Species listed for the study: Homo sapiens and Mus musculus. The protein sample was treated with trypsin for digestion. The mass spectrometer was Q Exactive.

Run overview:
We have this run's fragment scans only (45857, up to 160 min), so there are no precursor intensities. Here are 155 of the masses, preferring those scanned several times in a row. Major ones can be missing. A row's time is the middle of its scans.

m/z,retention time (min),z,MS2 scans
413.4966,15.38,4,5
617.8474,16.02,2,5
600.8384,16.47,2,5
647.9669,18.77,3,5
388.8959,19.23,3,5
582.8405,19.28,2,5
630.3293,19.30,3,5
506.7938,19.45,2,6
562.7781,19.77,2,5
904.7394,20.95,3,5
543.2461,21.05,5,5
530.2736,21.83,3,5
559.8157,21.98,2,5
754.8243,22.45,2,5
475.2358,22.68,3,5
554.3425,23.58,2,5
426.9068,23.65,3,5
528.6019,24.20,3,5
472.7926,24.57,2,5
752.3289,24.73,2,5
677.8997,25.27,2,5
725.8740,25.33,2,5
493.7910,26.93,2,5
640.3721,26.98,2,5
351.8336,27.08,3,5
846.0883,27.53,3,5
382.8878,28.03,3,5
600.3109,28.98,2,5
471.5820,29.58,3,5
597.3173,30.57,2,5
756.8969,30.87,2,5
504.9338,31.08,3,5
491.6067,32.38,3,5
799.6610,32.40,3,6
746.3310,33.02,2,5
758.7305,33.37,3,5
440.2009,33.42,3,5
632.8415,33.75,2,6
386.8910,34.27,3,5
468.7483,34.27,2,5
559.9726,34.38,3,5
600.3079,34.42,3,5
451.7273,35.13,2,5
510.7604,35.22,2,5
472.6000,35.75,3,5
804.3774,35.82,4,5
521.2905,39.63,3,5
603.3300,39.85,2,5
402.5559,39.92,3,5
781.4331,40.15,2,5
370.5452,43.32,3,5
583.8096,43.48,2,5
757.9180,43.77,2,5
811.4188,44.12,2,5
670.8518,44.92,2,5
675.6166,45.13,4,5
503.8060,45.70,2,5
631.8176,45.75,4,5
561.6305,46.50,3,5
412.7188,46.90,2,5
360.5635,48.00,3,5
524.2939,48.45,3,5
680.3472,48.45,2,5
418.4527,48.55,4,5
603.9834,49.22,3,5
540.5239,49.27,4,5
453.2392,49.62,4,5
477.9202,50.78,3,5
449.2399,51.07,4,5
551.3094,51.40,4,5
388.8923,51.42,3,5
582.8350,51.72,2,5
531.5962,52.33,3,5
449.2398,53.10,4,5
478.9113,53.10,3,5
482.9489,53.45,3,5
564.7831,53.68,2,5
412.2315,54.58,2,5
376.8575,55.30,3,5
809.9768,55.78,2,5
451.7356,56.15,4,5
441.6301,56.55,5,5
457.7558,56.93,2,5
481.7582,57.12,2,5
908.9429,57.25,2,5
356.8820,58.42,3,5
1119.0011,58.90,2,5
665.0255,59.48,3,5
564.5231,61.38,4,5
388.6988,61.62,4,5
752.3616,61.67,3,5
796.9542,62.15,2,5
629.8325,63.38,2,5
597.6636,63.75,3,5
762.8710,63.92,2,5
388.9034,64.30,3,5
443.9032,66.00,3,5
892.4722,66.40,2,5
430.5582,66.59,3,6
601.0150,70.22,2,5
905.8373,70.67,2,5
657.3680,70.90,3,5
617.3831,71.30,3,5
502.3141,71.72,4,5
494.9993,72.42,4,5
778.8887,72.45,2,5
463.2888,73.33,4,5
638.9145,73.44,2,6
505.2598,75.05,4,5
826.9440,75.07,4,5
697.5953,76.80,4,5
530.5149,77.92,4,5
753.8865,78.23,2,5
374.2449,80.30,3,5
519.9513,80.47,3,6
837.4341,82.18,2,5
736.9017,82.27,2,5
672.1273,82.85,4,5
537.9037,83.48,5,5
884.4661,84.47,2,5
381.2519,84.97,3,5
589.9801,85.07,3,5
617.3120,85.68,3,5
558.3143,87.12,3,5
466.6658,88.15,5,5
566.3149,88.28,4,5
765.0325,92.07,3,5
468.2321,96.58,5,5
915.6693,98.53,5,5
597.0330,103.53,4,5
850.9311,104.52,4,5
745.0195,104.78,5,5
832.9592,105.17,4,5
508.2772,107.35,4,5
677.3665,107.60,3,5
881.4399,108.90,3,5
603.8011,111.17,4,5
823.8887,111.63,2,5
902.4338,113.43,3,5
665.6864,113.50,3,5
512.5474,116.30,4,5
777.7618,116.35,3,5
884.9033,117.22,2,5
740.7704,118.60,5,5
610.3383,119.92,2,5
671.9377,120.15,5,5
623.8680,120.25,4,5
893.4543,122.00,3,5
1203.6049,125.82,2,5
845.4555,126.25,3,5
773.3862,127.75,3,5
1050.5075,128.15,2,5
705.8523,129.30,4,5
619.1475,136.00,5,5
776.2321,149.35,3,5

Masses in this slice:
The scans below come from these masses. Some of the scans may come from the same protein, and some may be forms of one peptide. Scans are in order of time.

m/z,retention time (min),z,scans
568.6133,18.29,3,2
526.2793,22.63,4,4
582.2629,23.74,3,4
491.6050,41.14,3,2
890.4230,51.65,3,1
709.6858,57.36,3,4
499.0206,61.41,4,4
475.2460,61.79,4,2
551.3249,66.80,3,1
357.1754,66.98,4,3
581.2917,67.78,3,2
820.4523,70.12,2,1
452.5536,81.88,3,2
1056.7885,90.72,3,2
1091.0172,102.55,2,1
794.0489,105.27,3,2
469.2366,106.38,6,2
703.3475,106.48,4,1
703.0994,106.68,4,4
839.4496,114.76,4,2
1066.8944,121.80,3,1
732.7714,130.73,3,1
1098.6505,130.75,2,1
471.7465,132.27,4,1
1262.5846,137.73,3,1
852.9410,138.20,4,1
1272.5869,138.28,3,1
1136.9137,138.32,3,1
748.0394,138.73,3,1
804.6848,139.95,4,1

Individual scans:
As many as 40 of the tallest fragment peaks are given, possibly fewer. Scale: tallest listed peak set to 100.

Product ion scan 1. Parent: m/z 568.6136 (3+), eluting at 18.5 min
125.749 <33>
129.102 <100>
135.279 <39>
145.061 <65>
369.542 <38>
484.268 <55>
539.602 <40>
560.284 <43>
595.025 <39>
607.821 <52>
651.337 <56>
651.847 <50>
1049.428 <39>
Annotation: 129.102 [y(1)-H2O]; 145.061 [b(2)]; 539.602 [y(16)+++]; 607.821 [y(11)++]; 651.337 [y(12)++]
Peptide call: SGSGNSGKGGNQLRC[Carbamidomethyl]PK, possible

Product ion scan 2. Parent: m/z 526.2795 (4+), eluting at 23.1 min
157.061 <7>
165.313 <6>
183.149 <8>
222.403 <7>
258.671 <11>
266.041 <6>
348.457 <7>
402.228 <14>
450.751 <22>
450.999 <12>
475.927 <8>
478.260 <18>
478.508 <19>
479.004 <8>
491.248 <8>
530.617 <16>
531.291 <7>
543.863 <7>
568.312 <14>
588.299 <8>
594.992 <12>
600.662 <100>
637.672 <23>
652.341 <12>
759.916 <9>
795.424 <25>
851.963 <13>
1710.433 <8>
Annotation: no ion series assigned
Peptide call: not identified

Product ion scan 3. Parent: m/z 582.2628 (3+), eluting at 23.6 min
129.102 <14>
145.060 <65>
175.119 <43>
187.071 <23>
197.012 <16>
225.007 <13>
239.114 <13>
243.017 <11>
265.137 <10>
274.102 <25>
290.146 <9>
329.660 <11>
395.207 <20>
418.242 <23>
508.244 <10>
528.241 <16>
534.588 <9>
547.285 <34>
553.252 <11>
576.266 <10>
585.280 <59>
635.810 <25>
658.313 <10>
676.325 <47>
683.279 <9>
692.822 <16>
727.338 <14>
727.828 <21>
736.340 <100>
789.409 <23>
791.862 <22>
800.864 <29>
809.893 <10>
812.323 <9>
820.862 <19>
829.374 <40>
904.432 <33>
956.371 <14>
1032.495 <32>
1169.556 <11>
Annotation: 145.060 [b(2)]; 175.119 [y(1)]; 187.071 [internal GE]; 239.114 [internal TH]; 265.137 [y(4)-H2O++]; 274.102 [b(3)]; 290.146 [y(2)]; 329.660 [y(5)-H2O++]; 395.207 [y(6)++]; 418.242 [y(3)]; 547.285 [y(4)]; 553.252 [y(14)+++]; 576.266 [prec-H2O+++]; 585.280 [y(9)++]; 635.810 [y(10)++]; 658.313 [y(5)-H2O]; 676.325 [y(5)]; 692.822 [y(11)++]; 727.338 [y(12)-H2O++]; 727.828 [y(12)-NH3++]; 736.340 [y(12)++]; 789.409 [y(6)]; 791.862 [y(13)-H2O++]; 800.864 [y(13)++]; 820.862 [y(14)-NH3++]; 829.374 [y(14)++]; 904.432 [y(7)]; 956.371 [b(9)]; 1032.495 [y(8)]; 1169.556 [y(9)]
Peptide call: SGESNTHQDIEEKDR, confident

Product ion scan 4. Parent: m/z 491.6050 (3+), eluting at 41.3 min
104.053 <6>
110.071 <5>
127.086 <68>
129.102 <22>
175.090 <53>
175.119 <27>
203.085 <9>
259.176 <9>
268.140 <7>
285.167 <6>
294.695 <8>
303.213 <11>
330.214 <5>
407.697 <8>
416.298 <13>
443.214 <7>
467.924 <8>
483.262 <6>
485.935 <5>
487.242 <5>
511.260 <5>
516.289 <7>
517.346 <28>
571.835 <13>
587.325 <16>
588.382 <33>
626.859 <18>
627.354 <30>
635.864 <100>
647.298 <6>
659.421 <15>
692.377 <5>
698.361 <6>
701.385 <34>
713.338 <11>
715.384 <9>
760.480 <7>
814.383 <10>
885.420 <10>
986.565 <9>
Annotation: 104.053 [imm. M]; 175.090 [a(2)]; 175.119 [y(1)]; 203.085 [b(2)]; 259.176 [y(4)++]; 285.167 [internal QR]; 294.695 [y(5)++]; 303.213 [y(2)]; 330.214 [y(6)++]; 407.697 [b(7)++]; 416.298 [y(3)]; 443.214 [b(8)++]; 467.924 [y(12)+++]; 487.242 [b(4)]; 511.260 [internal QRPE]; 517.346 [y(4)]; 571.835 [y(10)++]; 588.382 [y(5)]; 626.859 [y(11)-H2O++]; 627.354 [y(11)-NH3++]; 635.864 [y(11)++]; 659.421 [y(6)]; 692.377 [y(12)-H2O++]; 701.385 [y(12)++]; 713.338 [b(6)]; 814.383 [b(7)]; 885.420 [b(8)]; 986.565 [y(9)]
Peptide call: AMQRPETAATLKR, confident

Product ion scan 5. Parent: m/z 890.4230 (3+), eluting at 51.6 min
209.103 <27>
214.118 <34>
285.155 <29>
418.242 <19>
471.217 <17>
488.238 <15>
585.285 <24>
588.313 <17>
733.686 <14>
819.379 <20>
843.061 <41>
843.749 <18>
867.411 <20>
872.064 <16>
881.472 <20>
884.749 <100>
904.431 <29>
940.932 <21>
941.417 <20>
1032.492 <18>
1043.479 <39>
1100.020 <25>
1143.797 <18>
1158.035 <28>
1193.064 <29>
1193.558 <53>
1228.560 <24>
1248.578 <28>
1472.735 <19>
Relative to scan 3, the neutral mass is about 924.48 Da heavier. Recurring here: that scan's y(3), y(7), y(8) and y(9)++.
Annotation: 214.118 [b(3)]; 285.155 [b(4)]; 418.242 [y(3)]; 471.217 [b(6)]; 585.285 [y(9)++]; 819.379 [b(17)++]; 843.061 [y(23)+++]; 884.749 [prec-NH3+++]; 904.431 [y(7)]; 940.932 [b(19)++]; 1032.492 [y(8)]; 1043.479 [y(18)++]; 1100.020 [y(19)++]; 1193.064 [y(21)++]; 1193.558 [y(21)++ M+1]; 1228.560 [y(22)++]
Peptide call: AAAAADLANRSGESNTHQDIEEKDR, probable

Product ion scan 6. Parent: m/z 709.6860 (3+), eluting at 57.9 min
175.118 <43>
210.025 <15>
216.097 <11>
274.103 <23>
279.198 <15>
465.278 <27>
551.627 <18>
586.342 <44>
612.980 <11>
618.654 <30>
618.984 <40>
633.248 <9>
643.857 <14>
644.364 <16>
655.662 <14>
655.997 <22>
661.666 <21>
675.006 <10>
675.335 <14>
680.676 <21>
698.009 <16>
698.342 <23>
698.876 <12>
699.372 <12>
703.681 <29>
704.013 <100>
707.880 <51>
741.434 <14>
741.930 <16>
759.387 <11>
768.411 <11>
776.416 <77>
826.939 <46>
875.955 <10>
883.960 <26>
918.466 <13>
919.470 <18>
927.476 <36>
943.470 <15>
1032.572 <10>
Relative to scan 3, this peptide measures about 382.27 Da heavier. The peaks in common include scan 3's b(3) and y(1). Shifted by that mass, divided by the ion's charge: scan 3's y(6)++ to 586.342 (y(9)++ here), y(9)++ to 776.416 (y(12)++ here), y(10)++ to 826.939 (y(13)++ here), y(11)++ to 883.960 (y(14)++ here), y(12)++ to 927.476 (y(15)++ here).
Annotation: 175.118 [y(1)]; 216.097 [internal NT]; 274.103 [b(3)]; 279.198 [y(4)++]; 465.278 [y(7)++]; 586.342 [y(9)++]; 618.654 [y(15)+++]; 618.984 [y(15)+++ M+1]; 643.857 [y(10)++]; 644.364 [y(10)++ M+1]; 661.666 [y(16)+++]; 680.676 [y(17)+++]; 698.876 [y(11)-H2O++]; 699.372 [y(11)-NH3++]; 703.681 [prec-H2O+++]; 704.013 [prec-NH3+++]; 707.880 [y(11)++]; 776.416 [y(12)++]; 826.939 [y(13)++]; 883.960 [y(14)++]; 918.466 [y(15)-H2O++]; 927.476 [y(15)++]
Peptide call: SGESNTHQDIEEKDRLLR, confident

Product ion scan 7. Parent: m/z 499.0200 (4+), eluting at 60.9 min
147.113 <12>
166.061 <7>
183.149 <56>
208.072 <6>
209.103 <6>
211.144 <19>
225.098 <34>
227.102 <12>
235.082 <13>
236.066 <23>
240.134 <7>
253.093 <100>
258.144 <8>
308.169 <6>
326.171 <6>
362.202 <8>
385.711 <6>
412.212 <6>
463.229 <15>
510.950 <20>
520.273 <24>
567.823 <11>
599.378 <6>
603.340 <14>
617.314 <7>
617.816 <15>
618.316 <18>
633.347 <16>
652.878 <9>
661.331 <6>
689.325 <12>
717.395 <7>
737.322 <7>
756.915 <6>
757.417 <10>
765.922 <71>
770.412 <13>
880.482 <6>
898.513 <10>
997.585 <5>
Annotation: 147.113 [y(1)]; 183.149 [internal PL-CO]; 209.103 [internal AH]; 211.144 [internal PL]; 225.098 [a(2)]; 227.102 [internal PE]; 235.082 [b(2)-H2O]; 253.093 [b(2)]; 258.144 [y(2)-NH3]; 308.169 [internal VAH]; 326.171 [internal PEV]; 362.202 [y(3)]; 385.711 [y(7)++]; 463.229 [b(4)]; 510.950 [y(14)+++]; 520.273 [y(5)]; 567.823 [y(10)++]; 603.340 [y(11)++]; 652.878 [y(12)++]; 661.331 [a(6)]; 689.325 [b(6)]; 717.395 [y(13)++]; 756.915 [y(14)-H2O++]; 757.417 [y(14)-H2O++ M+1]; 765.922 [y(14)++]; 770.412 [y(7)]; 898.513 [y(8)]; 997.585 [y(9)]
Peptide call: DHPLPEVAHVKHLSASQK, confident

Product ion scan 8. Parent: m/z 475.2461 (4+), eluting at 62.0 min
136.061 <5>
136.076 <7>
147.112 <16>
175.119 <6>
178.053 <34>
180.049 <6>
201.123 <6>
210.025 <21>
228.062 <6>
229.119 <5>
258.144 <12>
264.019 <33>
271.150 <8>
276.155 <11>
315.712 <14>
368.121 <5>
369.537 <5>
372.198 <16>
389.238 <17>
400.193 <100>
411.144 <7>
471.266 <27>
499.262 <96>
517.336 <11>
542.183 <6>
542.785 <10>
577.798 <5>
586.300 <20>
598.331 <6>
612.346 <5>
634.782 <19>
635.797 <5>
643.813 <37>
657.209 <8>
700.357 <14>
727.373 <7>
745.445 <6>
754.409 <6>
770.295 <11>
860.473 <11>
Annotation: 147.112 [y(1)]; 201.123 [internal EV-CO]; 229.119 [internal EV]; 258.144 [y(2)-H2O]; 271.150 [b(3)]; 276.155 [y(2)]; 315.712 [y(5)++]; 368.121 [internal HDD]; 372.198 [a(4)]; 389.238 [y(3)]; 400.193 [b(4)]; 471.266 [a(5)]; 499.262 [b(5)]; 517.336 [y(4)]; 542.785 [y(9)++]; 586.300 [y(10)++]; 612.346 [b(6)]; 634.782 [b(12)++]; 643.813 [y(11)++]; 700.357 [y(12)++]; 727.373 [b(7)]; 745.445 [y(6)]; 860.473 [y(7)]
Peptide call: RGGEVLDSSHDDIKLEK, confident

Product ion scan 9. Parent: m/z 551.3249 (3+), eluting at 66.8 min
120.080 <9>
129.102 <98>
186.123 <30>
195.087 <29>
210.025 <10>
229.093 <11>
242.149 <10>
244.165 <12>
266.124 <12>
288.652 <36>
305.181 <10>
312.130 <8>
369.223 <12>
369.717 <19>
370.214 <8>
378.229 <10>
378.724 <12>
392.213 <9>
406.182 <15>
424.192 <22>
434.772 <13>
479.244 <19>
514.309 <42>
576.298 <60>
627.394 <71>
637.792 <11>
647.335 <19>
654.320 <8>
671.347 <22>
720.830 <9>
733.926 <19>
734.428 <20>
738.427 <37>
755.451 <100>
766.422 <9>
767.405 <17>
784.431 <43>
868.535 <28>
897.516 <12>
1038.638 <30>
Annotation: 129.102 [y(1)-H2O]; 186.123 [b(2)]; 229.093 [internal NN]; 242.149 [internal IQ]; 244.165 [y(2)]; 369.717 [y(6)-NH3++]; 378.229 [y(6)++]; 434.772 [y(7)++]; 514.309 [y(4)]; 627.394 [y(5)]; 654.320 [b(7)-NH3]; 671.347 [b(7)]; 733.926 [y(13)++]; 734.428 [y(13)++ M+1]; 738.427 [y(6)-NH3]; 755.451 [y(6)]; 766.422 [b(8)-H2O]; 767.405 [b(8)-NH3]; 784.431 [b(8)]; 868.535 [y(7)]; 897.516 [b(9)]; 1038.638 [y(9)]
Peptide call: GKNNTVGLIQLNRPK, confident
Probable second peptide in the scan: GHASAPYFGKEEPSVAPSSTGK, 4+, precursor 551.77. Ions: 195.087 [b(2)]; 266.124 [b(3)]; 305.181 [y(3)]; 392.213 [y(4)]; 424.192 [b(5)]; 479.244 [y(5)]; 576.298 [y(6)]; 647.335 [y(7)]

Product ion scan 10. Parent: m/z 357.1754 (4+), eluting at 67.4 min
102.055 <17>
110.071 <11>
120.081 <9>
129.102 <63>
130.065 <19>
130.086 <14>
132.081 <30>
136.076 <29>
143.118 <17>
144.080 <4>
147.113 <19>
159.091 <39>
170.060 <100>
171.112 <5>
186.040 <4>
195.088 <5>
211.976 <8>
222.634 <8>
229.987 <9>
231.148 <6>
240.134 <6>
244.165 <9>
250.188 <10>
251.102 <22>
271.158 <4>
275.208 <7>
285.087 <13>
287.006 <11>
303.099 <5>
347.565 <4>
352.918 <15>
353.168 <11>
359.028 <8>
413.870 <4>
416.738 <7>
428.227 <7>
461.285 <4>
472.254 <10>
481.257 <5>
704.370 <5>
Annotation: 102.055 [imm. E]; 129.102 [y(1)-H2O]; 130.086 [y(1)-NH3]; 136.076 [imm. Y]; 147.113 [y(1)]; 159.091 [imm. W]; 222.634 [y(3)-NH3++]; 231.148 [y(3)++]; 275.208 [y(2)]; 352.918 [prec-NH3++++]; 353.168 [prec-NH3++++ M+1]; 413.870 [y(9)+++]; 416.738 [y(6)++]; 461.285 [y(3)]; 472.254 [y(7)-H2O++]; 481.257 [y(7)++]; 704.370 [y(5)]
Peptide call: WDYEKNEWKK, confident

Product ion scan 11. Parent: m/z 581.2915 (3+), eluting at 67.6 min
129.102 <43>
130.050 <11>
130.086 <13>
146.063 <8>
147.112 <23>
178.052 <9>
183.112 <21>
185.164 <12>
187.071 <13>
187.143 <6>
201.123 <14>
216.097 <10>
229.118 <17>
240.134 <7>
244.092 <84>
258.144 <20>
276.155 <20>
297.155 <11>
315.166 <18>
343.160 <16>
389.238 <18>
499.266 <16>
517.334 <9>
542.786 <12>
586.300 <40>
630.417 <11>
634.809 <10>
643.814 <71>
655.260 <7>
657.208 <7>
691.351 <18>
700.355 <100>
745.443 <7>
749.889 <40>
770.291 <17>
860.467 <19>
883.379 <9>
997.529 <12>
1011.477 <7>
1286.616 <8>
Against scan 8, the neutral mass is about 156.10 Da lighter. Recurring here: scan 8's y(3), y(4), y(6), y(7), y(9)++, y(10)++, y(11)++ and y(12)++. Moved by the same mass: that scan's b(4) to 244.092 (b(3) here), b(5) to 343.160 (b(4) here).
Annotation: 129.102 [y(1)-H2O]; 130.086 [y(1)-NH3]; 147.112 [y(1)]; 187.071 [internal GE]; 201.123 [internal EV-CO]; 216.097 [a(3)]; 229.118 [internal EV]; 244.092 [b(3)]; 258.144 [y(2)-H2O]; 276.155 [y(2)]; 315.166 [a(4)]; 343.160 [b(4)]; 389.238 [y(3)]; 499.266 [y(8)++]; 517.334 [y(4)]; 542.786 [y(9)++]; 586.300 [y(10)++]; 630.417 [y(5)]; 634.809 [y(11)-H2O++]; 643.814 [y(11)++]; 691.351 [y(12)-H2O++]; 700.355 [y(12)++]; 745.443 [y(6)]; 749.889 [y(13)++]; 860.467 [y(7)]; 997.529 [y(8)]; 1286.616 [y(11)]
Peptide call: GGEVLDSSHDDIKLEK, confident

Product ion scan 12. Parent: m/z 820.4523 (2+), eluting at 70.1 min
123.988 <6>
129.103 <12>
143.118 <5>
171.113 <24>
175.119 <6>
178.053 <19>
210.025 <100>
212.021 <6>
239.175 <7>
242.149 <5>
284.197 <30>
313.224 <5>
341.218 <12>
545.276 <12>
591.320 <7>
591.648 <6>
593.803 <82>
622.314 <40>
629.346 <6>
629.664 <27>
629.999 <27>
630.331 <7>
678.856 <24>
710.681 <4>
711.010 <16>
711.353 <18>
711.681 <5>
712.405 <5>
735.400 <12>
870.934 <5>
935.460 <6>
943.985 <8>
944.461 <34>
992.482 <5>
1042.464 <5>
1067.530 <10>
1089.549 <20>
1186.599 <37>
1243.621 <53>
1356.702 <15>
Annotation: 143.118 [a(2)]; 171.113 [b(2)]; 175.119 [y(1)]; 284.197 [b(3)]; 545.276 [y(11)++]; 593.803 [y(12)++]; 622.314 [y(13)++]; 678.856 [y(14)++]; 735.400 [y(15)++]; 1089.549 [y(11)]; 1186.599 [y(12)]; 1243.621 [y(13)]; 1356.702 [y(14)]
Peptide call: AVILGPPGSGKGTVCQR, confident

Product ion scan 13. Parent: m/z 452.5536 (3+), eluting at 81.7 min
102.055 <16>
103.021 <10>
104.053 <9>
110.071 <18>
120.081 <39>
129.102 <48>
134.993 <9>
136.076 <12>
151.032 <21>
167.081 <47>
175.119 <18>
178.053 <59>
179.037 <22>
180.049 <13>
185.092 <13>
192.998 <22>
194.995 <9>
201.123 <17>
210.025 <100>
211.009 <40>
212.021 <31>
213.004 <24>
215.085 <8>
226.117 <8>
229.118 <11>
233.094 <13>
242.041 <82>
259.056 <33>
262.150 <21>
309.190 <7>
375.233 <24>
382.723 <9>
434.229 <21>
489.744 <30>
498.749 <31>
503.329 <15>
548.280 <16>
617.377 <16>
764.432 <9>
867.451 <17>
Annotation: 102.055 [a(1)]; 104.053 [imm. M]; 120.081 [imm. F]; 175.119 [y(1)]; 233.094 [a(2)]; 262.150 [y(2)]; 309.190 [y(5)++]; 375.233 [y(3)]; 382.723 [y(6)++]; 434.229 [y(7)++]; 489.744 [y(8)-H2O++]; 498.749 [y(8)++]; 503.329 [y(4)]; 548.280 [y(9)++]; 617.377 [y(5)]; 764.432 [y(6)]; 867.451 [y(7)]
Peptide call: EMVECFNKISR, confident

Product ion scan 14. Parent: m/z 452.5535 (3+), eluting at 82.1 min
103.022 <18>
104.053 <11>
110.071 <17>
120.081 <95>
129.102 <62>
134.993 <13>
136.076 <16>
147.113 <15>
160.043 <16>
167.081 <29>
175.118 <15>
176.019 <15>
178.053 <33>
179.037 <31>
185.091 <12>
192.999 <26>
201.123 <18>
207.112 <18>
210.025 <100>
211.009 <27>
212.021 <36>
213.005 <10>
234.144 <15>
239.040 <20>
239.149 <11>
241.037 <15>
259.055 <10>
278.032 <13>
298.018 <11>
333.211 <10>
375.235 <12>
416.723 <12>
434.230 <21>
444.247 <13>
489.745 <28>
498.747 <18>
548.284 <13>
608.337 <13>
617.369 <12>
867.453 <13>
Same precursor as scan 13 and at about the same time. Recurring here: that scan's y(1), y(3), y(5), y(7), y(7)++, y(8)++ and y(9)++.
Annotation: 104.053 [imm. M]; 120.081 [imm. F]; 175.118 [y(1)]; 375.235 [y(3)]; 434.230 [y(7)++]; 489.745 [y(8)-H2O++]; 498.747 [y(8)++]; 548.284 [y(9)++]; 617.369 [y(5)]; 867.453 [y(7)]
Peptide call: EMVECFNKISR, confident

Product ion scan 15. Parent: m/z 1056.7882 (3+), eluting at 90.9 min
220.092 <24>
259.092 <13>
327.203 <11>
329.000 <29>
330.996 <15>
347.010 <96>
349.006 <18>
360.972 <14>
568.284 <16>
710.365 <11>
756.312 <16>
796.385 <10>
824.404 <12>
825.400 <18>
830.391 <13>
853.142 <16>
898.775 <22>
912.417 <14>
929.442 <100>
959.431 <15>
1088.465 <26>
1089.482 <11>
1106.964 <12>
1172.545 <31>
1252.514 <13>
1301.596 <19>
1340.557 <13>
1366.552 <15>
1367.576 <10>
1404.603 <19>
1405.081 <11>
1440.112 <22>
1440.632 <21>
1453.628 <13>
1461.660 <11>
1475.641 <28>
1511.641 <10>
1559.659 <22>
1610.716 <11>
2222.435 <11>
Annotation: 220.092 [y(2)]; 327.203 [internal PTK]; 568.284 [internal PRQAD]; 830.391 [b(8)]; 912.417 [y(9)-NH3]; 929.442 [y(9)]; 959.431 [b(9)]; 1088.465 [b(10)]; 1172.545 [y(11)]; 1301.596 [y(12)]; 1366.552 [b(12)]; 1559.659 [y(14)]
Peptide call: APTKESSEEEYDSGVEEEGWPRQADAANS, probable

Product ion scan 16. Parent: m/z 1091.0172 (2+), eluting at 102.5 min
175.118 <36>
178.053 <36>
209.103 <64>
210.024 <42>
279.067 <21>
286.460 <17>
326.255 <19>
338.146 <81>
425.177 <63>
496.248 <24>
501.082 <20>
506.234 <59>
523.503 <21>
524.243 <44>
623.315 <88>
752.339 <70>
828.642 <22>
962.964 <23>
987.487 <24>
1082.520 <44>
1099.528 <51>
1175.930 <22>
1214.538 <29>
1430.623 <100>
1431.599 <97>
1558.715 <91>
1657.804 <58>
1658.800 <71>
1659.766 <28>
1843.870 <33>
Annotation: 175.118 [y(1)]; 209.103 [b(2)]; 338.146 [b(3)]; 425.177 [b(4)]; 496.248 [a(5)]; 506.234 [b(5)-H2O]; 524.243 [b(5)]; 623.315 [b(6)]; 752.339 [y(6)]; 1082.520 [b(10)]; 1099.528 [y(9)]; 1214.538 [y(10)]; 1430.623 [y(12)]; 1558.715 [y(13)]; 1657.804 [y(14)]; 1658.800 [y(14) M+1]; 1843.870 [y(16)]
Peptide call: AHESVVKSEDFSLPAYMDR, confident

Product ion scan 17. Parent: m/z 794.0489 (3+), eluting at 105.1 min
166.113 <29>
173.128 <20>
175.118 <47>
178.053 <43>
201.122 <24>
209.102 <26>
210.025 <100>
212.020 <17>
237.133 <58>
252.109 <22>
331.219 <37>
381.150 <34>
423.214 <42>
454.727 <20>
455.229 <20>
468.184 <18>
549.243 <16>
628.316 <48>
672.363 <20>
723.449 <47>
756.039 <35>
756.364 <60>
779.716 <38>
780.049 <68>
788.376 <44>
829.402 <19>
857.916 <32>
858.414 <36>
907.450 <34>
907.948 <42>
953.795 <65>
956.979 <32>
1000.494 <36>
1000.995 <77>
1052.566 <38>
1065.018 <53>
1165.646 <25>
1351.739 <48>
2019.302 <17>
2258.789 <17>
Annotation: 166.113 [y(2)++]; 175.118 [y(1)]; 252.109 [b(2)]; 331.219 [y(2)]; 381.150 [b(3)]; 454.727 [y(7)++]; 455.229 [y(7)++ M+1]; 468.184 [b(4)]; 549.243 [b(5)-H2O]; 628.316 [y(10)++]; 756.039 [y(19)+++]; 788.376 [prec-NH3+++]; 857.916 [y(14)++]; 858.414 [y(14)++ M+1]; 907.450 [y(15)++]; 907.948 [y(15)++ M+1]; 956.979 [y(16)++]; 1000.494 [y(17)++]; 1000.995 [y(17)++ M+1]; 1065.018 [y(18)++]
Peptide call: [Carbamyl]-AHESVVKSEDFSLPAYMDRR, possible

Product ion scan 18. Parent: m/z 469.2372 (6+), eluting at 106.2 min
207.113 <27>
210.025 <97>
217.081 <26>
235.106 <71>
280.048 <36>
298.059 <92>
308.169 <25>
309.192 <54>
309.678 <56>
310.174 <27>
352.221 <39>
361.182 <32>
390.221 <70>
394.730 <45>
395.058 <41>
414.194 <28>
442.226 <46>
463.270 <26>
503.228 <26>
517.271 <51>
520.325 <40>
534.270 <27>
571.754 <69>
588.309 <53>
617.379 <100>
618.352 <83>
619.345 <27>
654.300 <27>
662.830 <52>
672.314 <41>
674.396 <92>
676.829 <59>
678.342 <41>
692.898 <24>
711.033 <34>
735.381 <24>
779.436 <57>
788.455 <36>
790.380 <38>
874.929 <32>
Annotation: 217.081 [b(2)]; 390.221 [y(7)++]; 711.033 [y(18)+++]; 779.436 [y(7)]
Peptide call: SEDFSLPAYMDRRDHPLPEVAHVK at M+1, possible

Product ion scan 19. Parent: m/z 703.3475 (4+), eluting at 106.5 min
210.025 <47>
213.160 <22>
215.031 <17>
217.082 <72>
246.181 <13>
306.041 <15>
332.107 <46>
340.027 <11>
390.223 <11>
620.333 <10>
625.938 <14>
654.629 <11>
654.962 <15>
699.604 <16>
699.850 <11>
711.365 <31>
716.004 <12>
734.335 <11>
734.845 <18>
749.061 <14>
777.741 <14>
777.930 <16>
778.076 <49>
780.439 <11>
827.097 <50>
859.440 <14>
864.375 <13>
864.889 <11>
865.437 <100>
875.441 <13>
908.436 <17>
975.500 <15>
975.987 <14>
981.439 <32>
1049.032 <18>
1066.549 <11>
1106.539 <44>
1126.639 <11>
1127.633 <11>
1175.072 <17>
Annotation: 217.082 [b(2)]; 246.181 [y(2)]; 332.107 [b(3)]; 390.223 [y(7)++]; 711.365 [y(18)+++]; 734.335 [internal PAYMDR]; 749.061 [y(19)+++]; 777.930 [y(13)++]; 778.076 [y(20)+++]; 827.097 [y(21)+++]; 865.437 [y(22)+++]; 908.436 [y(23)+++]; 1066.549 [y(18)++]; 1126.639 [y(10)]; 1127.633 [y(10) M+1]
Peptide call: SEDFSLPAYMDRR[Deamidated]DHPLPEVAHVK, unlikely; or SEDFSLPAYMDR[Deamidated]RDHPLPEVAHVK, unlikely
Localization is not certain.

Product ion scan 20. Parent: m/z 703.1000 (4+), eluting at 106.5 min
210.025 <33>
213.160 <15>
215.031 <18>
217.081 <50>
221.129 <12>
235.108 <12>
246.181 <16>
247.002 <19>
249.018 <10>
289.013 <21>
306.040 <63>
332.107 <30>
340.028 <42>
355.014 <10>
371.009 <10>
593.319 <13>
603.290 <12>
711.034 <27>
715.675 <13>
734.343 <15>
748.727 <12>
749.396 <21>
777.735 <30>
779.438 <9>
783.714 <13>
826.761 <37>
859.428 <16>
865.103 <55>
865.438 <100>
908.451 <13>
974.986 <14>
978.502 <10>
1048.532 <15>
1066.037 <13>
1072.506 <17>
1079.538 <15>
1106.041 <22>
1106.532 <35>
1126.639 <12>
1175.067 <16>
Annotation: 217.081 [b(2)]; 246.181 [y(2)]; 332.107 [b(3)]; 711.034 [y(18)+++]; 748.727 [y(19)+++]; 777.735 [y(20)+++]; 779.438 [y(7)]; 826.761 [y(21)+++]; 865.103 [y(22)+++]; 865.438 [y(22)+++ M+1]; 1066.037 [y(18)++]; 1126.639 [y(10)]
Peptide call: SEDFSLPAYMDRRDHPLPEVAHVK, probable

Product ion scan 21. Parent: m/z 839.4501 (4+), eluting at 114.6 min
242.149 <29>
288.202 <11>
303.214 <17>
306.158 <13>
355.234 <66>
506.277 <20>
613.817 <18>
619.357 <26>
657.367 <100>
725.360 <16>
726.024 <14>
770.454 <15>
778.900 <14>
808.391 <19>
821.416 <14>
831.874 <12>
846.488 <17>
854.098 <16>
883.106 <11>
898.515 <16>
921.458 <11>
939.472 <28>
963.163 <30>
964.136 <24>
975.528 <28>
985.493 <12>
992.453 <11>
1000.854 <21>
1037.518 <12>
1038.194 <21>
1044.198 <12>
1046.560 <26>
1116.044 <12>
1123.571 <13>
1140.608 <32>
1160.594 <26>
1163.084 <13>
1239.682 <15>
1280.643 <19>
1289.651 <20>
Annotation: 242.149 [internal LQ]; 303.214 [y(2)]; 355.234 [b(3)]; 657.367 [y(5)]; 770.454 [y(6)]; 821.416 [y(22)+++]; 898.515 [y(7)]; 921.458 [y(15)++]; 939.472 [y(26)+++]; 963.163 [y(27)+++]; 985.493 [y(17)++]; 1000.854 [y(28)+++]; 1123.571 [y(9)-NH3]; 1140.608 [y(9)]; 1163.084 [y(21)++]; 1239.682 [y(10)]
Peptide call: LLQIAGISPHGNALGASMQQQVNQQIPQEKR, probable
Probable second peptide in the scan: AGDM[Oxidation]ENAENILTVMR, 2+, precursor 840.39. Ions: 306.158 [y(2)]; 506.277 [y(4)]; 619.357 [y(5)]; 846.488 [y(7)]; 975.528 [y(8)]; 1046.560 [y(9)]; 1289.651 [y(11)]

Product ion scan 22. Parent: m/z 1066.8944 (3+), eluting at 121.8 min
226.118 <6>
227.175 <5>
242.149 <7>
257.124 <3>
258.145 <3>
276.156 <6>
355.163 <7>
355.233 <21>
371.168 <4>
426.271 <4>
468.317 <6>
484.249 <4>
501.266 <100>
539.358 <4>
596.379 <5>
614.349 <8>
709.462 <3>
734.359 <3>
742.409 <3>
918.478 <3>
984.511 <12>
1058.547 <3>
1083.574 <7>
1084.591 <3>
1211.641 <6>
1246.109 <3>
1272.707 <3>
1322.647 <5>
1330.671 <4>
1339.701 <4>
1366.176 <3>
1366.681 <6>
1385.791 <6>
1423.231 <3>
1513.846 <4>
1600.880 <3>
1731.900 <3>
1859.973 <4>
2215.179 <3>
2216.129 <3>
Relative to scan 21, the neutral mass is about 156.11 Da lighter. Recurring here: that scan's b(3). Shifted by that mass: scan 21's y(5) to 501.266 (y(4) here), y(6) to 614.349 (y(5) here), y(7) to 742.409 (y(6) here), y(9) to 984.511 (y(8) here), y(10) to 1083.574 (y(9) here).
Annotation: 226.118 [internal PQ]; 227.175 [b(2)]; 242.149 [internal LQ]; 257.124 [internal QQ]; 258.145 [y(2)-H2O]; 276.156 [y(2)]; 355.163 [internal PQE]; 355.233 [b(3)]; 371.168 [internal NQQ]; 426.271 [internal LQIA]; 468.317 [b(4)]; 484.249 [internal QQQV]; 501.266 [y(4)]; 539.358 [b(5)]; 596.379 [b(6)]; 614.349 [y(5)]; 709.462 [b(7)]; 742.409 [y(6)]; 984.511 [y(8)]; 1058.547 [b(21)++]; 1083.574 [y(9)]; 1211.641 [y(10)]; 1272.707 [b(13)]; 1330.671 [y(25)++]; 1339.701 [y(11)]; 1366.176 [y(26)++]; 1366.681 [y(26)++ M+1]; 1385.791 [b(14)]; 1513.846 [b(16)]; 1600.880 [b(17)]; 1731.900 [b(18)]; 1859.973 [b(19)]; 2215.179 [b(22)]
Peptide call: LLQIAGISPHGNALGASMQQQVNQQIPQEK, confident

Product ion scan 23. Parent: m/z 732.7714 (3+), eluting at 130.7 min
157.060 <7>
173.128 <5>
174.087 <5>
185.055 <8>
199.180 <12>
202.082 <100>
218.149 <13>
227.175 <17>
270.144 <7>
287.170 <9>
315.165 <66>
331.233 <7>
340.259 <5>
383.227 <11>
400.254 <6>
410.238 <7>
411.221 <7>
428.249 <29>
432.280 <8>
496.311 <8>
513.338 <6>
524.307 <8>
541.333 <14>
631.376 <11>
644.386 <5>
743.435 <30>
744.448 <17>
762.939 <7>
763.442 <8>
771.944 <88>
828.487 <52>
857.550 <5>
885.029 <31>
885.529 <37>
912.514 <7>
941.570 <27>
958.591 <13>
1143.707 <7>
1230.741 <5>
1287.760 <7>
Annotation: 174.087 [a(2)]; 185.055 [b(2)-NH3]; 199.180 [internal IL-CO]; 202.082 [b(2)]; 218.149 [y(2)]; 227.175 [internal IL]; 287.170 [a(3)]; 315.165 [b(3)]; 331.233 [y(3)]; 340.259 [internal ILL]; 400.254 [a(4)]; 410.238 [b(4)-H2O]; 411.221 [b(4)-NH3]; 428.249 [b(4)]; 432.280 [y(4)]; 513.338 [a(5)]; 524.307 [b(5)-NH3]; 541.333 [b(5)]; 631.376 [y(6)]; 644.386 [y(13)++]; 743.435 [y(15)++]; 762.939 [y(16)-H2O++]; 763.442 [y(16)-H2O++ M+1]; 771.944 [y(16)++]; 828.487 [y(17)++]; 857.550 [y(8)]; 885.029 [y(18)++]; 885.529 [y(18)++ M+1]; 941.570 [y(19)++]; 958.591 [y(9)]; 1143.707 [y(11)]; 1230.741 [y(12)]; 1287.760 [y(13)]
Peptide call: SNILLLGPTGSGKTLLAQTLAK, confident

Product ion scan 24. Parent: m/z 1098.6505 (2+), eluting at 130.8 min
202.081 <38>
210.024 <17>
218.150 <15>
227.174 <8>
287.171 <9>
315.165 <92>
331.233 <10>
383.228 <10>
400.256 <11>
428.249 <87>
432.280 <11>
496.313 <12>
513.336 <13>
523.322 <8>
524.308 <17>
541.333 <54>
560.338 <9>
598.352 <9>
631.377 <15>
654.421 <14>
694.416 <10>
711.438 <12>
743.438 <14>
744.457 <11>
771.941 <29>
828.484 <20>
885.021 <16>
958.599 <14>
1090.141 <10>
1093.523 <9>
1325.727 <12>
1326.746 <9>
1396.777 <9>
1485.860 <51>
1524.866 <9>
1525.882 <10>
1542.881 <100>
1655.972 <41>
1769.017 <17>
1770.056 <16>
The same neutral mass as scan 23, in a different charge state and at about the same time. Recurring here: that scan's y(3), y(4), y(6), y(9), y(15)++, y(16)++, y(17)++ and y(18)++.
Annotation: 202.081 [b(2)]; 218.150 [y(2)]; 227.174 [internal IL]; 287.171 [a(3)]; 315.165 [b(3)]; 331.233 [y(3)]; 400.256 [a(4)]; 428.249 [b(4)]; 432.280 [y(4)]; 513.336 [a(5)]; 523.322 [b(5)-H2O]; 524.308 [b(5)-NH3]; 541.333 [b(5)]; 560.338 [y(5)]; 631.377 [y(6)]; 654.421 [b(6)]; 694.416 [b(7)-NH3]; 711.438 [b(7)]; 743.438 [y(15)++]; 744.457 [y(7)]; 771.941 [y(16)++]; 828.484 [y(17)++]; 885.021 [y(18)++]; 958.599 [y(9)]; 1090.141 [prec-NH3++]; 1485.860 [y(15)]; 1524.866 [y(16)-H2O]; 1525.882 [y(16)-H2O M+1]; 1542.881 [y(16)]; 1655.972 [y(17)]
Peptide call: SNILLLGPTGSGKTLLAQTLAK, confident

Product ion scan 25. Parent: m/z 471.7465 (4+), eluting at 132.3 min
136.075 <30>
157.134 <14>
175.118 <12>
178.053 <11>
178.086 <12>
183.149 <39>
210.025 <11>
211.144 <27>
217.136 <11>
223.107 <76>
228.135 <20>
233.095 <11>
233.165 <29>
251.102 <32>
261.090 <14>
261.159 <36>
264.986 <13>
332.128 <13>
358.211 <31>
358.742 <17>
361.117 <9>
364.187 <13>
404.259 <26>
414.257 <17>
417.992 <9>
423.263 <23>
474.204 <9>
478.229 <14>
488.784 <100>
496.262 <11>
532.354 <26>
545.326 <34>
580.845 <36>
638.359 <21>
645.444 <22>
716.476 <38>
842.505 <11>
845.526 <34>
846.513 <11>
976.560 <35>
Annotation: 136.075 [imm. Y]; 175.118 [y(1)]; 223.107 [a(2)]; 228.135 [internal LN]; 233.095 [b(2)-H2O]; 251.102 [b(2)]; 261.090 [internal ME]; 332.128 [internal MEA]; 358.742 [y(6)++]; 361.117 [internal NMD]; 364.187 [b(3)]; 404.259 [y(3)]; 414.257 [y(7)-H2O++]; 423.263 [y(7)++]; 474.204 [internal LNMD]; 478.229 [b(4)]; 488.784 [y(8)++]; 532.354 [y(4)]; 545.326 [y(9)++]; 580.845 [y(10)++]; 638.359 [y(11)++]; 645.444 [y(5)]; 716.476 [y(6)]; 845.526 [y(7)]; 976.560 [y(8)]
Peptide call: SYLNMDAIMEAIKKTR, confident

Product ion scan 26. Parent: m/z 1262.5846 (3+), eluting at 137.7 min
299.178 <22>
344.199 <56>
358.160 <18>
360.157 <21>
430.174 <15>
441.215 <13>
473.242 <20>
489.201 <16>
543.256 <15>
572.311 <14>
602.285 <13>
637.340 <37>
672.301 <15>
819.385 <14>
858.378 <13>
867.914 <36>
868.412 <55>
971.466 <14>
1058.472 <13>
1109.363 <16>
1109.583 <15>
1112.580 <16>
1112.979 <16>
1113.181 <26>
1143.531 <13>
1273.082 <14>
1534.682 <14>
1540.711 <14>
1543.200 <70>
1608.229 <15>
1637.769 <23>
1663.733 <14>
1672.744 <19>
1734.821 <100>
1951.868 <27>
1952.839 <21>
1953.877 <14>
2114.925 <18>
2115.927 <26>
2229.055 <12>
Annotation: 344.199 [b(3)]; 358.160 [internal VEE]; 360.157 [internal MVE]; 430.174 [internal PSMN]; 441.215 [y(3)]; 473.242 [internal LMVE]; 489.201 [internal MVEE]; 543.256 [internal NLEW]; 572.311 [b(5)]; 637.340 [y(5)]; 672.301 [internal PSMNLE]; 819.385 [y(13)++]; 867.914 [y(14)++]; 868.412 [y(14)++ M+1]; 1143.531 [y(9)]; 1534.682 [y(25)-NH3++]; 1540.711 [y(12)]; 1543.200 [y(25)++]; 1637.769 [y(13)]; 1663.733 [y(27)-NH3++]; 1734.821 [y(14)]; 1951.868 [y(16)]; 2114.925 [y(17)]; 2115.927 [y(17) M+1]
Peptide call: VLMVEEPSMNLEWLYGC[Carbamidomethyl]PPPYHTFEEPVYMK, probable

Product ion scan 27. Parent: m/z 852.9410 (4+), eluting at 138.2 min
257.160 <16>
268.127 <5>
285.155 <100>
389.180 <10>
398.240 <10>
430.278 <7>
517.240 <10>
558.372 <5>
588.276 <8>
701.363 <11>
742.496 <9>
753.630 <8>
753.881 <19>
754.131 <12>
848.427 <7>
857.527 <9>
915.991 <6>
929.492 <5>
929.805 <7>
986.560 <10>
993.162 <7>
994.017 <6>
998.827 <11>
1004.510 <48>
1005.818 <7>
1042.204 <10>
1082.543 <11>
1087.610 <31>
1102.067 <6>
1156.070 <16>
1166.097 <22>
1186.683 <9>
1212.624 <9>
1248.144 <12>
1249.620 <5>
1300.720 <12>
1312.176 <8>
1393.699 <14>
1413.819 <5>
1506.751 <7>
Annotation: 257.160 [a(3)]; 268.127 [b(3)-NH3]; 285.155 [b(3)]; 389.180 [internal PQY]; 398.240 [b(4)]; 430.278 [y(4)]; 517.240 [internal PQYQ]; 558.372 [y(5)]; 588.276 [internal PQYQA]; 701.363 [internal PQYQAL]; 742.496 [y(7)]; 848.427 [prec-H2O++++]; 857.527 [y(8)]; 915.991 [y(16)++]; 986.560 [y(9)]; 1004.510 [y(26)+++]; 1042.204 [y(27)+++]; 1082.543 [y(19)++]; 1087.610 [y(10)]; 1156.070 [y(20)++]; 1186.683 [y(11)]; 1212.624 [y(21)++]; 1248.144 [y(22)++]; 1300.720 [y(12)]; 1312.176 [y(23)++]; 1393.699 [y(24)++]; 1413.819 [y(13)]
Peptide call: NAVIPQYQALFSMDKC[Carbamidomethyl]ELNVTEDALKAIAR, confident

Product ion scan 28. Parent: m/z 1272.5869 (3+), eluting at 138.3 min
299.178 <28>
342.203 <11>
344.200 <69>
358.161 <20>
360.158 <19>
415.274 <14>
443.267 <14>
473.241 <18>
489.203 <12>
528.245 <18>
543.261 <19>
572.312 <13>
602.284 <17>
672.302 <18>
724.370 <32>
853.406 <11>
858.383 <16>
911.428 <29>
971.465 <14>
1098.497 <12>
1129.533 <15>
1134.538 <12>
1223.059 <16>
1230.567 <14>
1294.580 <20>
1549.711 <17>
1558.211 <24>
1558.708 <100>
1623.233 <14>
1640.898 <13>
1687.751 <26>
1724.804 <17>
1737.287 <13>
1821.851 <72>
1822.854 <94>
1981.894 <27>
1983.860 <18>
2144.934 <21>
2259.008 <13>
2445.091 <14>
Compared with scan 26, this peptide measures about 30.01 Da heavier. Recurring here: that scan's b(3) and b(5). Shifted by that mass, divided by the ion's charge: scan 26's y(16) to 1981.894 (y(17) here), y(17) to 2144.934 (y(18) here), y(25)++ to 1558.211 (y(26)++ here).
Annotation: 344.200 [b(3)]; 358.161 [internal VEE]; 360.158 [internal MVE]; 415.274 [a(4)]; 443.267 [b(4)]; 473.241 [internal LMVE]; 489.203 [internal MVEE]; 528.245 [y(4)]; 543.261 [internal PSMNL]; 572.312 [b(5)]; 672.302 [internal PSMNLE]; 724.370 [y(6)]; 853.406 [y(7)]; 911.428 [y(15)++]; 1129.533 [y(9)]; 1230.567 [y(10)]; 1549.711 [y(26)-NH3++]; 1558.211 [y(26)++]; 1558.708 [b(13)]; 1724.804 [y(14)]; 1821.851 [y(15)]; 1822.854 [y(15) M+1]; 1981.894 [y(17)]; 2144.934 [y(18)]
Peptide call: VLMVEEPSMNLEWLYGCPPPYHTFEEPVYMKS, probable

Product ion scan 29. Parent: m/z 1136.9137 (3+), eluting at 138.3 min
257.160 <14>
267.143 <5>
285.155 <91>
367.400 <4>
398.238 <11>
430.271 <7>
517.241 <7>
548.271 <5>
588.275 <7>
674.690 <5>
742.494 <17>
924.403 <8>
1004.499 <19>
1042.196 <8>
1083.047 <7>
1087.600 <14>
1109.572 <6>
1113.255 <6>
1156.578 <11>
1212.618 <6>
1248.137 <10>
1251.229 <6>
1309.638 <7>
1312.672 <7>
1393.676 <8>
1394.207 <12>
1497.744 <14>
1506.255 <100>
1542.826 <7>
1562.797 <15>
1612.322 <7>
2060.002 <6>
Same neutral mass as scan 27, at another charge and at about the same time. Shared peaks include scan 27's b(4), y(4), y(7), y(10), y(21)++, y(22)++, y(24)++ and y(27)+++.
Annotation: 257.160 [a(3)]; 267.143 [b(3)-H2O]; 285.155 [b(3)]; 398.238 [b(4)]; 430.271 [y(4)]; 517.241 [internal PQYQ]; 588.275 [internal PQYQA]; 742.494 [y(7)]; 1042.196 [y(27)+++]; 1087.600 [y(10)]; 1212.618 [y(21)++]; 1248.137 [y(22)++]; 1393.676 [y(24)++]; 1497.744 [y(26)-NH3++]; 1506.255 [y(26)++]; 1542.826 [y(14)]; 1562.797 [y(27)++]; 1612.322 [y(28)++]; 2060.002 [y(18)-NH3]
Peptide call: NAVIPQYQALFSMDKC[Carbamidomethyl]ELNVTEDALKAIAR, probable

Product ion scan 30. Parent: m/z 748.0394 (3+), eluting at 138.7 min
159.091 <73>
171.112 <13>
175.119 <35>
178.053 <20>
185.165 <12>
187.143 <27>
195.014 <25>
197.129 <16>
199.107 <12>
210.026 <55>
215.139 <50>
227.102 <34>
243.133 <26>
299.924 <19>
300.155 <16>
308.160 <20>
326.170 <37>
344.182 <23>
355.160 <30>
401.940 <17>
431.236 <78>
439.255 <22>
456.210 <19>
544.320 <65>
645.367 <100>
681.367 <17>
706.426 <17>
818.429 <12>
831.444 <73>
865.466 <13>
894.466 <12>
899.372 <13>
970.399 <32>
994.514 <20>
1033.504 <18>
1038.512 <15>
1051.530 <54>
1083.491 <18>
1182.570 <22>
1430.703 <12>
Annotation: 159.091 [imm. W]; 171.112 [internal IG]; 175.119 [y(1)]; 199.107 [internal PE-CO]; 215.139 [a(2)]; 227.102 [internal PE]; 243.133 [b(2)]; 326.170 [b(3)-H2O]; 344.182 [b(3)]; 355.160 [internal PEQ]; 431.236 [y(4)]; 439.255 [b(4)-H2O]; 456.210 [internal PEQT]; 544.320 [y(5)]; 645.367 [y(6)]; 831.444 [y(7)]; 994.514 [y(8)]; 1051.530 [y(9)]; 1182.570 [y(10)]
Peptide call: ELTLPEQTFMGYWTIGQAR at M+1, confident

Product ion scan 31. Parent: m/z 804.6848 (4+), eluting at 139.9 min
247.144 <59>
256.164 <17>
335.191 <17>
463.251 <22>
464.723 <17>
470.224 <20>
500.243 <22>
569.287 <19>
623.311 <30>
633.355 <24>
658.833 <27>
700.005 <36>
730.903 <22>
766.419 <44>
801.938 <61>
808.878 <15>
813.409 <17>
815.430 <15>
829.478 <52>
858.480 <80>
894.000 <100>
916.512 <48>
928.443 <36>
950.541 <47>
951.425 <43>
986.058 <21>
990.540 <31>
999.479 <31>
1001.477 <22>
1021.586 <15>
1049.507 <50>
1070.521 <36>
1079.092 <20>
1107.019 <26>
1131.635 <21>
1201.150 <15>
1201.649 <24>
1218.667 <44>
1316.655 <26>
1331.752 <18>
Annotation: 247.144 [b(2)]; 256.164 [internal AAL]; 335.191 [y(3)]; 463.251 [y(4)]; 470.224 [internal PDKE]; 623.311 [b(11)++]; 633.355 [y(6)]; 658.833 [b(12)++]; 730.903 [y(14)++]; 766.419 [y(15)++]; 801.938 [y(16)++]; 815.430 [b(7)]; 829.478 [y(8)]; 858.480 [y(17)++]; 894.000 [y(18)++]; 916.512 [y(9)]; 950.541 [y(19)++]; 986.058 [y(20)++]; 990.540 [y(29)+++]; 1021.586 [y(21)++]; 1079.092 [y(22)++]; 1131.635 [y(11)]; 1201.150 [y(24)++]; 1201.649 [y(12)-NH3]; 1218.667 [y(12)]; 1316.655 [b(12)]; 1331.752 [y(13)]
Peptide call: VFPDKEVMLDAALALAAEISSKSPVAVQSTK, confident

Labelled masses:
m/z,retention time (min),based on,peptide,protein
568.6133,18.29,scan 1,SGSGNSGKGGNQLRC[Carbamidomethyl]PK (uncertain),"CLPX, if the peptide is right"
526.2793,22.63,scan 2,unknown,-
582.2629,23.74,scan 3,SGESNTHQDIEEKDR,CLPX
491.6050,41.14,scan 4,AMQRPETAATLKR,MRPS6
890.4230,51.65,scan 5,AAAAADLANRSGESNTHQDIEEKDR,CLPX
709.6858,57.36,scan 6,SGESNTHQDIEEKDRLLR,CLPX
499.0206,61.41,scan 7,DHPLPEVAHVKHLSASQK,COX4I1
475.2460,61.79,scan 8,RGGEVLDSSHDDIKLEK,CLPX
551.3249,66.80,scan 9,GKNNTVGLIQLNRPK,ECHS1
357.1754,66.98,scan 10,WDYEKNEWKK,COX4I1
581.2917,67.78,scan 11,GGEVLDSSHDDIKLEK,CLPX
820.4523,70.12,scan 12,AVILGPPGSGKGTVCQR,AK4
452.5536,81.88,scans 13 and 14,EMVECFNKISR,ECH1
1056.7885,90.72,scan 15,APTKESSEEEYDSGVEEEGWPRQADAANS,CLPX
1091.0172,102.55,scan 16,AHESVVKSEDFSLPAYMDR,COX4I1
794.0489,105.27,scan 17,[Carbamyl]-AHESVVKSEDFSLPAYMDRR (only a guess),"COX4I1, if the peptide is right"
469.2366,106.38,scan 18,SEDFSLPAYMDRRDHPLPEVAHVK at M+1 (uncertain),"COX4I1, if the peptide is right"
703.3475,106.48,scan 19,SEDFSLPAYMDRR[Deamidated]DHPLPEVAHVK (only a guess),"COX4I1, if the peptide is right"
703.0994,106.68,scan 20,SEDFSLPAYMDRRDHPLPEVAHVK,COX4I1
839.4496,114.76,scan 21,LLQIAGISPHGNALGASMQQQVNQQIPQEKR,CLPX
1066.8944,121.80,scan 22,LLQIAGISPHGNALGASMQQQVNQQIPQEK,CLPX
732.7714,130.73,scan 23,SNILLLGPTGSGKTLLAQTLAK,CLPX
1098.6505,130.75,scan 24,SNILLLGPTGSGKTLLAQTLAK,CLPX
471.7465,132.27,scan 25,SYLNMDAIMEAIKKTR,PCCA
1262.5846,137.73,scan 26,VLMVEEPSMNLEWLYGC[Carbamidomethyl]PPPYHTFEEPVYMK,MT-CO1
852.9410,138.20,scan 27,NAVIPQYQALFSMDKC[Carbamidomethyl]ELNVTEDALKAIAR,CLPX
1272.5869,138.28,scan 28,VLMVEEPSMNLEWLYGCPPPYHTFEEPVYMKS,MT-CO1
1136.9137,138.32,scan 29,NAVIPQYQALFSMDKC[Carbamidomethyl]ELNVTEDALKAIAR,CLPX
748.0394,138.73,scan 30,ELTLPEQTFMGYWTIGQAR at M+1,VWA8
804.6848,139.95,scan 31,VFPDKEVMLDAALALAAEISSKSPVAVQSTK,ECH1

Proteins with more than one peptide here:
- Scans 3, 5, 6, 8, 11, 15, 21, 22, 23, 24, 27 and 29: 10 peptides of ATP-dependent clpX-like chaperone, mitochondrial (CLPX, O76031). These scans cover residues 240-308, 453-480, 523-552 and 605-633 of its 633 residues. Scan 1 may belong here too.
- Scans 7, 10, 16 and 20: 4 peptides of Cytochrome c oxidase subunit 4 isoform 1, mitochondrial (COX4I1, P13073). These scans cover residues 23-60 and 160-169 of its 169 residues. Scans 17, 18 and 19 may belong here too.
- Scans 13, 14 and 31: 2 peptides of Delta(3,5)-Delta(2,4)-dienoyl-CoA isomerase, mitochondrial (ECH1, Q13011). These scans cover residues 88-98 and 246-276 of its 328 residues.
- Scans 26 and 28: 2 peptides of Cytochrome c oxidase subunit 1 (MT-CO1, P00395). These scans cover residues 482-513 of its 513 residues.